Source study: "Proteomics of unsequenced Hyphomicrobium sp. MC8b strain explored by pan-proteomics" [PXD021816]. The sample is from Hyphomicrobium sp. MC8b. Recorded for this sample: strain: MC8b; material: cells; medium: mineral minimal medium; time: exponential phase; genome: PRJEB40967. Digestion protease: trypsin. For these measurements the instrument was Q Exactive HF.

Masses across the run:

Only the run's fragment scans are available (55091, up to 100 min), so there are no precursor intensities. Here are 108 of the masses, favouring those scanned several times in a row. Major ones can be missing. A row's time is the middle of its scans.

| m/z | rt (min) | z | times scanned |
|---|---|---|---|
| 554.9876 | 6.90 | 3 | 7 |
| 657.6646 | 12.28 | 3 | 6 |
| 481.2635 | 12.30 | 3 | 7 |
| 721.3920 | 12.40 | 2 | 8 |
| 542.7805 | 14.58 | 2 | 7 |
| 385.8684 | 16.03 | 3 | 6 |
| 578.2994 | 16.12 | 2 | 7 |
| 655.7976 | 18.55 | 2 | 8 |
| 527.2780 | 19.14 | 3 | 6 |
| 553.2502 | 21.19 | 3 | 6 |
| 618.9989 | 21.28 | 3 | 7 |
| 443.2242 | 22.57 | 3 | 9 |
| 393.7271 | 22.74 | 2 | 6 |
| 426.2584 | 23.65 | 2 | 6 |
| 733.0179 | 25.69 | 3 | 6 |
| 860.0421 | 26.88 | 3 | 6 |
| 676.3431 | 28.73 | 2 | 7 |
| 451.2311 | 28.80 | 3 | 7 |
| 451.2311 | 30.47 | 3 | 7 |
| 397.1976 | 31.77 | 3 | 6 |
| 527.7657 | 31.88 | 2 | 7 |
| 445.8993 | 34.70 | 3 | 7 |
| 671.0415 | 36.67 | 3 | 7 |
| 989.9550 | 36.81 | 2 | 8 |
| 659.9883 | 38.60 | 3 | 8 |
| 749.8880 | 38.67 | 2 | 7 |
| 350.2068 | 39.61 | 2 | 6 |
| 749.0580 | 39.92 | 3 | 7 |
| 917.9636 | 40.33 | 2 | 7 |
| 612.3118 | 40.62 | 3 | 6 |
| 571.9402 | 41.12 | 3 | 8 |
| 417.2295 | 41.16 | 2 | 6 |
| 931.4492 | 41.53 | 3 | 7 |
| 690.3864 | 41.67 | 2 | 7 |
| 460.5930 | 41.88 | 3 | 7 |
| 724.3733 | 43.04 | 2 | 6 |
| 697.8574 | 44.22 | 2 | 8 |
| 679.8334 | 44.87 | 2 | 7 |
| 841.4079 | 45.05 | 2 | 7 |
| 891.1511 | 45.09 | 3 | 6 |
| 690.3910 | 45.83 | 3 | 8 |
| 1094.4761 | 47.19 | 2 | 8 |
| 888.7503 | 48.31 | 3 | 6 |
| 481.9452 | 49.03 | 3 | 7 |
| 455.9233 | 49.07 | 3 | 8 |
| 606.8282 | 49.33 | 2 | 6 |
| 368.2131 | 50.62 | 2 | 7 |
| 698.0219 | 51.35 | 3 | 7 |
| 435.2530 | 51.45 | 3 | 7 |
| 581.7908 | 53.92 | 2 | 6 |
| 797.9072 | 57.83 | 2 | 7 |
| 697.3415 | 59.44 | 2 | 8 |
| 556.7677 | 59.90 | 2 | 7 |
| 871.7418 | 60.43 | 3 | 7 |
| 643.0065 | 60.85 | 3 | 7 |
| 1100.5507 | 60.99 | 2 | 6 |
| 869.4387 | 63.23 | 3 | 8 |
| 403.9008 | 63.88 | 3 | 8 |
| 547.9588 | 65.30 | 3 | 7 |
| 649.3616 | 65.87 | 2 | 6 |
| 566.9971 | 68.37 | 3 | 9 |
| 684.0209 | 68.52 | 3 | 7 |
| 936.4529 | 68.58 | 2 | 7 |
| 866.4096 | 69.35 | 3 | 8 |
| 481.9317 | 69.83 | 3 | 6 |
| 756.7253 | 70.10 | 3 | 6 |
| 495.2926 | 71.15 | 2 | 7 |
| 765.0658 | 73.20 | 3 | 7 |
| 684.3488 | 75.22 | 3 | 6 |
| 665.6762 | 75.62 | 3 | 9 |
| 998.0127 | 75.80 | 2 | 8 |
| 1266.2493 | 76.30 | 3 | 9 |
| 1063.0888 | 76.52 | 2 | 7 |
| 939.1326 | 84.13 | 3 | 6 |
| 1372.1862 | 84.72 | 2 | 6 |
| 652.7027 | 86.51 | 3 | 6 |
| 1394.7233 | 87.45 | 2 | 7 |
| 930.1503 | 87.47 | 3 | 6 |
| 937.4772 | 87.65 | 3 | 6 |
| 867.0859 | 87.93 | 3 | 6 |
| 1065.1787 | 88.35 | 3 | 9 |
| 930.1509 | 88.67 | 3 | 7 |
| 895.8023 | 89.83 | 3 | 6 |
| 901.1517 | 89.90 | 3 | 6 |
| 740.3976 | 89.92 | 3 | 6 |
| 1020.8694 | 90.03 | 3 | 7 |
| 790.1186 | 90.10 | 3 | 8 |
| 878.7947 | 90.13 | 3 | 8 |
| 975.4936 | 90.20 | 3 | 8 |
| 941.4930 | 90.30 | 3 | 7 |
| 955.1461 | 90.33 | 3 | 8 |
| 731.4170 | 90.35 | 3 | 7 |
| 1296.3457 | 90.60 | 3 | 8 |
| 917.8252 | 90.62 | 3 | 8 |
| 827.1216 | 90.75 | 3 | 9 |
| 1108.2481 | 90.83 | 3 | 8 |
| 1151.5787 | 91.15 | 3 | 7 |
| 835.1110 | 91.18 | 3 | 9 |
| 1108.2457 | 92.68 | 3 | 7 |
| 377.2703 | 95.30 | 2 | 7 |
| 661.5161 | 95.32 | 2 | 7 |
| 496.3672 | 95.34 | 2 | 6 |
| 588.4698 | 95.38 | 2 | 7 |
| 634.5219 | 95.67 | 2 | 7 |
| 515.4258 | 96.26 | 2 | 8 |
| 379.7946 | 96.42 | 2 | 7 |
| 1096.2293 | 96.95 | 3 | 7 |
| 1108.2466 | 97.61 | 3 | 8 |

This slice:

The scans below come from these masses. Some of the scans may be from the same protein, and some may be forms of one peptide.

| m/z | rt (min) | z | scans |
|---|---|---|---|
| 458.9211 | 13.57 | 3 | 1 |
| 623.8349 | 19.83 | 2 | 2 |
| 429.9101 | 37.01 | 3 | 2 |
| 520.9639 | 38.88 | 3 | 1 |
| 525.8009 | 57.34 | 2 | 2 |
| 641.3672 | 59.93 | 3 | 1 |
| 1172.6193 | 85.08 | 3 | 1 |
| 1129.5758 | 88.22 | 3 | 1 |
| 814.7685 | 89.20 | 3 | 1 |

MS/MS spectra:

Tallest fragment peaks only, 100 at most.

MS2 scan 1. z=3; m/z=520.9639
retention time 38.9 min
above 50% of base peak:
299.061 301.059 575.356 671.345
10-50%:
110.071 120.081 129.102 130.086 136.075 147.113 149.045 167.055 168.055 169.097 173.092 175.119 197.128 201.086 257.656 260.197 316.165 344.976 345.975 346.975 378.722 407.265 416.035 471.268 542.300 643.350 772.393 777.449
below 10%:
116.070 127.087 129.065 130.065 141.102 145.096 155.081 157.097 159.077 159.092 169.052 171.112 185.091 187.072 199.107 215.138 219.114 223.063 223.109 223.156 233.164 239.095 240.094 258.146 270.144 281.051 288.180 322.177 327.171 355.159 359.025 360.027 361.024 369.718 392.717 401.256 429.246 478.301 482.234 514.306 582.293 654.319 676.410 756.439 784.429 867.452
Top hit: KRGEAELTTPAFLK
Probability correct: 99%
Source protein: Fe-S cluster assembly ATP-binding protein (SAMN04488557_0945, A0A1I7N0J2, Hyphomicrobium facile)
Peak labels: [(120.081, "imm F"), (129.102, "y1-H2O+"), (130.086, "y1-NH3+"), (147.113, "y1+"), (260.197, "y2+"), (270.144, "internal TPA"), (288.180, "y5++"), (316.165, "internal PAF"), (327.171, "b6-H2O++"), (392.717, "b7++"), (407.265, "y3+"), (429.246, "internal PAFL"), (471.268, "b4+"), (478.301, "y4+"), (514.306, "a5+"), (542.300, "b5+"), (575.356, "y5+"), (643.350, "a6+"), (654.319, "b6-NH3+"), (671.345, "b6+"), (756.439, "a7+"), (777.449, "y7+"), (784.429, "b7+")]

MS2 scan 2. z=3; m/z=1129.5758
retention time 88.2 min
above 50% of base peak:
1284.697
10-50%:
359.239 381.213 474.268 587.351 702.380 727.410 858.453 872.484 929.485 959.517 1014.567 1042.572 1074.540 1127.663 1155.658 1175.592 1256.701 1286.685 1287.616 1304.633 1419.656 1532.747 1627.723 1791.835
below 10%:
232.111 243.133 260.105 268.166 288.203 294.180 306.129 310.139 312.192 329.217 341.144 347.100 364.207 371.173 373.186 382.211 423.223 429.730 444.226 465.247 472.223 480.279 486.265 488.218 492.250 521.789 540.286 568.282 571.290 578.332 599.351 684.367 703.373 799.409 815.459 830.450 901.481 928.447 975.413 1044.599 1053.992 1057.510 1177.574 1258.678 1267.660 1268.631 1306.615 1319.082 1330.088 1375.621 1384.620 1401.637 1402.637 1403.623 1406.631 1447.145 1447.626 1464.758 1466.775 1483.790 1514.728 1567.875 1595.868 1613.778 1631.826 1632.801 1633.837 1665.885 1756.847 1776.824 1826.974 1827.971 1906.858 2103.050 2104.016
Top hit: RSEILQMALLEPTLC[Carbamidomethyl]VLDETDSGLDIDALR
Probability correct: 99%
Source protein: a variant or close relative of Fe-S cluster assembly ATP-binding protein (SAMN04488557_0945, A0A1I7N0J2, Hyphomicrobium facile)
Peak labels: [(232.111, "internal QM-CO"), (243.133, "internal EI"), (260.105, "internal QM"), (288.203, "y2+"), (294.180, "y5++"), (312.192, "internal PTL"), (359.239, "y3+"), (364.207, "b6++"), (373.186, "b3+"), (429.730, "b7++"), (444.226, "internal LQMA"), (465.247, "b8++"), (472.223, "internal PTLC[Carbamidomethyl]"), (474.268, "y4+"), (486.265, "b4+"), (488.218, "internal C[Carbamidomethyl]VLD"), (521.789, "b9++"), (571.290, "internal PTLC[Carbamidomethyl]V"), (578.332, "b10++"), (587.351, "y5+"), (599.351, "b5+"), (684.367, "y6-H2O+"), (702.380, "y6+"), (727.410, "b6+"), (815.459, "y7+"), (830.450, "a7+"), (858.453, "b7+"), (872.484, "y8+"), (929.485, "b8+"), (959.517, "y9+"), (1042.572, "b9+"), (1057.510, "y10-NH3+"), (1074.540, "y10+"), (1127.663, "a10+"), (1155.658, "b10+"), (1175.592, "y11+"), (1256.701, "a11+"), (1267.660, "b11-NH3+"), (1284.697, "b11+"), (1287.616, "y12-NH3+"), (1304.633, "y12+"), (1401.637, "y13-H2O+"), (1402.637, "y13-NH3+"), (1419.656, "y13+"), (1514.728, "b27++"), (1532.747, "y14+"), (1595.868, "b14+"), (1631.826, "y15+"), (1791.835, "y16+"), (2103.050, "y19+")]

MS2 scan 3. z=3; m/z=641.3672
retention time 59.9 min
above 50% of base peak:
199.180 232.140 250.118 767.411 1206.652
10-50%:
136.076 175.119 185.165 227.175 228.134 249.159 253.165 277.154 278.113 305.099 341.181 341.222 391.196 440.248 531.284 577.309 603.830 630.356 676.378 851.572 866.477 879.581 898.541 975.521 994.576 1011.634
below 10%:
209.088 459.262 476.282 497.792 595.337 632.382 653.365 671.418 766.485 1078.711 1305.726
Top hit: LLNYIVPDKVHVLADGR
Probability correct: 99%
Source protein: Fe-S cluster assembly ATP-binding protein (SAMN04488557_0945, A0A1I7N0J2, Hyphomicrobium facile)
Peak labels: [(136.076, "imm Y"), (175.119, "y1+"), (199.180, "a2+"), (227.175, "b2+"), (228.134, "internal LN"), (232.140, "y2+"), (249.159, "internal YI-CO"), (250.118, "internal NY-CO"), (277.154, "internal YI"), (278.113, "internal NY"), (341.181, "internal PDK"), (341.222, "b3+"), (391.196, "internal LNY"), (440.248, "internal VPDK"), (497.792, "y9++"), (531.284, "y5+"), (577.309, "internal PDKVH"), (603.830, "y11++"), (630.356, "y6+"), (653.365, "y12++"), (676.378, "internal PDKVHV"), (767.411, "y7+"), (866.477, "y8+"), (994.576, "y9+"), (1206.652, "y11+"), (1305.726, "y12+")]

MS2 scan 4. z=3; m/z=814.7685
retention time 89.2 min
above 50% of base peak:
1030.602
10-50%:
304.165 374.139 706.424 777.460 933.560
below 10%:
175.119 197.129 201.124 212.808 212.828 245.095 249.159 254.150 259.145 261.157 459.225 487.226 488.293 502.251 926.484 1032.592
Top hit: GVFLAFQYPM[Oxidation]EIPGVAGLTFLR
Probability correct: 90%
Source protein: Fe-S cluster assembly ATP-binding protein (SAMN04488557_0945, A0A1I7N0J2, Hyphomicrobium facile)
Peak labels: [(175.119, "y1+"), (245.095, "internal PM[Oxidation]"), (254.150, "internal PGV"), (304.165, "b3+"), (374.139, "internal PM[Oxidation]E"), (487.226, "internal PM[Oxidation]EI"), (488.293, "b5+"), (706.424, "y6+"), (777.460, "y7+"), (926.484, "b8+"), (933.560, "y9+"), (1030.602, "y10+")]

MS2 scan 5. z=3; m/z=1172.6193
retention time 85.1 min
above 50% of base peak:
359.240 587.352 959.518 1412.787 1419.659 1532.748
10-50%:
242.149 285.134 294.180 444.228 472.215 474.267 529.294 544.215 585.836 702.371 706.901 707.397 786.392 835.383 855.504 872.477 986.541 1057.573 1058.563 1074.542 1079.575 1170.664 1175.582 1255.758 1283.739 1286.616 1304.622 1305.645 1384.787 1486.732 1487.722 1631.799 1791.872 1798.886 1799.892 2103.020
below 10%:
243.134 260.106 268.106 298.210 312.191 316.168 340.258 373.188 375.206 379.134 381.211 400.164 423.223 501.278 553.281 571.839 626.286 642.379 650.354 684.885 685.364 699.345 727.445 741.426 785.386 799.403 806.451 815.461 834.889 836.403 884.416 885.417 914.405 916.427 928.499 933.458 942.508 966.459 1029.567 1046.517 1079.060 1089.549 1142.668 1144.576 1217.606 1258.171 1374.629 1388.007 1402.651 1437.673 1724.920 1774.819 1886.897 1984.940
Top hit: KRSEILQMALLEPTLC[Carbamidomethyl]VLDETDSGLDIDALR with an M+1 precursor
Probability correct: 90%
Source protein: a variant or close relative of Fe-S cluster assembly ATP-binding protein (SAMN04488557_0945, A0A1I7N0J2, Hyphomicrobium facile)
Peak labels: [(242.149, "internal LQ"), (243.134, "internal EI"), (260.106, "internal QM"), (294.180, "y5++"), (298.210, "internal ALL"), (312.191, "internal PTL"), (316.168, "internal MAL"), (359.240, "y3+"), (373.188, "internal LQM"), (444.228, "internal LQMA"), (474.267, "y4+"), (501.278, "b4+"), (529.294, "b9++"), (585.836, "b10++"), (587.352, "y5+"), (642.379, "b11++"), (702.371, "y6+"), (706.901, "b12++"), (707.397, "b12++ iso1"), (727.445, "b6+"), (815.461, "y7+"), (855.504, "b7+"), (872.477, "y8+"), (942.508, "b16++"), (959.518, "y9+"), (986.541, "b8+"), (1057.573, "b9+"), (1074.542, "y10+"), (1142.668, "a10+"), (1170.664, "b10+"), (1175.582, "y11+"), (1255.758, "a11+"), (1283.739, "b11+"), (1286.616, "y12-H2O+"), (1304.622, "y12+"), (1384.787, "a12+"), (1402.651, "y13-NH3+"), (1412.787, "b12+"), (1419.659, "y13+"), (1532.748, "y14+"), (1631.799, "y15+"), (1774.819, "y16-NH3+"), (1886.897, "y17-H2O+"), (2103.020, "y19+")]

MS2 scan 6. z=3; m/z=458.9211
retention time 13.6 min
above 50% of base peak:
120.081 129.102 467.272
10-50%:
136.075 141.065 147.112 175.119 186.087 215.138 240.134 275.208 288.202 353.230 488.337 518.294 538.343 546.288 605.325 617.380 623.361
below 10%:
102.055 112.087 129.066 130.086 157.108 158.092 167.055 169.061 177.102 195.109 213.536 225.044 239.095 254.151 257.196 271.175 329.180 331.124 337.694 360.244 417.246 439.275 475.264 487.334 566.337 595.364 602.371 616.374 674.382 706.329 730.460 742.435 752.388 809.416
Top hit: RPVNVGFSGGEKK
Probability correct: 99%
Source protein: Fe-S cluster assembly ATP-binding protein (SAMN04488557_0945, A0A1I7N0J2, Hyphomicrobium facile)
Peak labels: [(102.055, "imm E"), (112.087, "imm R-NH3"), (120.081, "imm F"), (129.102, "y1-H2O+"), (130.086, "y1-NH3+"), (147.112, "y1+"), (257.196, "y2-H2O+"), (275.208, "y2+"), (331.124, "internal SGGE"), (353.230, "b3+"), (439.275, "a4+"), (467.272, "b4+"), (518.294, "y5+"), (538.343, "a5+"), (566.337, "b5+"), (595.364, "a6+"), (605.325, "y6+"), (623.361, "b6+"), (752.388, "y7+"), (809.416, "y8+")]

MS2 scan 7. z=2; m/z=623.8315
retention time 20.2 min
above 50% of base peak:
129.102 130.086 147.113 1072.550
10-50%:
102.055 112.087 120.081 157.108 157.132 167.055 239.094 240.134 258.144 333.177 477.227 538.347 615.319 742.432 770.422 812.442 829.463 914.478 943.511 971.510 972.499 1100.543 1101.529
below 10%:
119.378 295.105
Top hit: RPVNVGFSGGEK
Probability correct: 90%
Source protein: Fe-S cluster assembly ATP-binding protein (SAMN04488557_0945, A0A1I7N0J2, Hyphomicrobium facile)
Peak labels: [(102.055, "imm E"), (112.087, "imm R-NH3"), (120.081, "imm F"), (129.102, "y1-H2O+"), (130.086, "y1-NH3+"), (147.113, "y1+"), (258.144, "y2-H2O+"), (333.177, "y3+"), (477.227, "y5+"), (615.319, "precursor-NH3++"), (742.432, "a7+"), (770.422, "b7+"), (914.478, "b9+"), (943.511, "a10+"), (971.510, "b10+"), (1072.550, "y11-H2O+"), (1100.543, "b11+")]

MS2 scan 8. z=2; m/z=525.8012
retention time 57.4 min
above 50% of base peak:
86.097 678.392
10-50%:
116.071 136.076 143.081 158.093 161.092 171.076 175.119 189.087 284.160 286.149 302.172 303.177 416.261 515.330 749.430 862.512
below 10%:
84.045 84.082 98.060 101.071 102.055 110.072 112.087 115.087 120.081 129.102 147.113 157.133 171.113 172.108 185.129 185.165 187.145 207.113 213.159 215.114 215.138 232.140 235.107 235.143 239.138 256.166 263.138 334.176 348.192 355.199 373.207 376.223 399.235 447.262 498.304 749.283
Top hit: STLAYVLAGR
Probability correct: 99%
Source protein: Fe-S cluster assembly ATP-binding protein (SAMN04488557_0945, A0A1I7N0J2, Hyphomicrobium facile)
Peak labels: [(86.097, "imm L/I"), (112.087, "imm R-NH3"), (136.076, "imm Y"), (157.133, "internal LA-CO"), (158.093, "y1-NH3+"), (161.092, "a2+"), (171.076, "b2-H2O+"), (175.119, "y1+"), (185.129, "internal LA"), (185.165, "internal VL-CO"), (187.145, "internal TL-CO"), (189.087, "b2+"), (207.113, "internal AY-CO"), (213.159, "internal VL"), (215.114, "y2-NH3+"), (215.138, "internal TL"), (232.140, "y2+"), (235.107, "internal AY"), (235.143, "internal YV-CO"), (263.138, "internal YV"), (284.160, "b3-H2O+"), (286.149, "y3-NH3+"), (302.172, "b3+"), (303.177, "y3+"), (334.176, "internal AYV"), (348.192, "internal LAY"), (355.199, "b4-H2O+"), (373.207, "b4+"), (376.223, "internal YVL"), (399.235, "y4-NH3+"), (416.261, "y4+"), (447.262, "internal LAYV"), (498.304, "y5-NH3+"), (515.330, "y5+"), (678.392, "y6+"), (749.430, "y7+"), (862.512, "y8+")]

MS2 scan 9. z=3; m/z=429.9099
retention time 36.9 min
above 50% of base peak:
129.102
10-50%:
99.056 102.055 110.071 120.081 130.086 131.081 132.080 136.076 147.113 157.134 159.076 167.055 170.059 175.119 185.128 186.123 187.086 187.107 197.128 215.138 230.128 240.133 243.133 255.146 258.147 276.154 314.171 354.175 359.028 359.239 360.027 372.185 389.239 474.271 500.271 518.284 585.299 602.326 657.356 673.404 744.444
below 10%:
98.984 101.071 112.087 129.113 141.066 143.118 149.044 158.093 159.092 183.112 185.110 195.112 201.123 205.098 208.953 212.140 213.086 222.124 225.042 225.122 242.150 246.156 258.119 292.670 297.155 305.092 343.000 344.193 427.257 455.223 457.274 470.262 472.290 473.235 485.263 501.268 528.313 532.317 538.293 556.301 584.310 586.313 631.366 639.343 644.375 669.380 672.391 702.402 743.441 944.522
Top hit: TGGKELALELEK
Probability correct: 99%
Source protein: Fe-S cluster assembly ATP-binding protein (SAMN04488557_0945, A0A1I7N0J2, Hyphomicrobium facile)
Peak labels: [(102.055, "imm E"), (129.102, "y1-H2O+"), (130.086, "y1-NH3+"), (131.081, "a2+"), (141.066, "b2-H2O+"), (147.113, "y1+"), (159.076, "b2+"), (258.147, "y2-H2O+"), (276.154, "y2+"), (314.171, "internal ELA"), (344.193, "b4+"), (372.185, "internal GGKE"), (389.239, "y3+"), (427.257, "internal ELAL"), (455.223, "b5-H2O+"), (473.235, "b5+"), (485.263, "internal LELE"), (500.271, "y4-H2O+"), (518.284, "y4+"), (586.313, "b6+"), (631.366, "y5+"), (639.343, "b7-H2O+"), (657.356, "b7+"), (702.402, "y6+"), (944.522, "y8+")]

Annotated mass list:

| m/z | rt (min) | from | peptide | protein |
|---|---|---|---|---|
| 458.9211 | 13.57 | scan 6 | RPVNVGFSGGEKK | Fe-S cluster assembly ATP-binding protein (A0A1I7N0J2) |
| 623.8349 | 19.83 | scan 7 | RPVNVGFSGGEK | Fe-S cluster assembly ATP-binding protein (A0A1I7N0J2) |
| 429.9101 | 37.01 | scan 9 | TGGKELALELEK | Fe-S cluster assembly ATP-binding protein (A0A1I7N0J2) |
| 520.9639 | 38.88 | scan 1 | KRGEAELTTPAFLK | Fe-S cluster assembly ATP-binding protein (A0A1I7N0J2) |
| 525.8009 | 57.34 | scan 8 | STLAYVLAGR | Fe-S cluster assembly ATP-binding protein (A0A1I7N0J2) |
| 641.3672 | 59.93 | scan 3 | LLNYIVPDKVHVLADGR | Fe-S cluster assembly ATP-binding protein (A0A1I7N0J2) |
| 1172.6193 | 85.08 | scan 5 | KRSEILQMALLEPTLC[Carbamidomethyl]VLDETDSGLDIDALR with an M+1 precursor | a variant or close relative of Fe-S cluster assembly ATP-binding protein (A0A1I7N0J2) |
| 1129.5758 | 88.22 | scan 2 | RSEILQMALLEPTLC[Carbamidomethyl]VLDETDSGLDIDALR | a variant or close relative of Fe-S cluster assembly ATP-binding protein (A0A1I7N0J2) |
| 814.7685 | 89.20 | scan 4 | GVFLAFQYPM[Oxidation]EIPGVAGLTFLR | Fe-S cluster assembly ATP-binding protein (A0A1I7N0J2) |

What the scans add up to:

- Scans 1, 2, 3, 4, 5, 6, 7, 8 and 9: 9 peptides of Fe-S cluster assembly ATP-binding protein (SAMN04488557_0945, A0A1I7N0J2, Hyphomicrobium facile) or of its close relatives.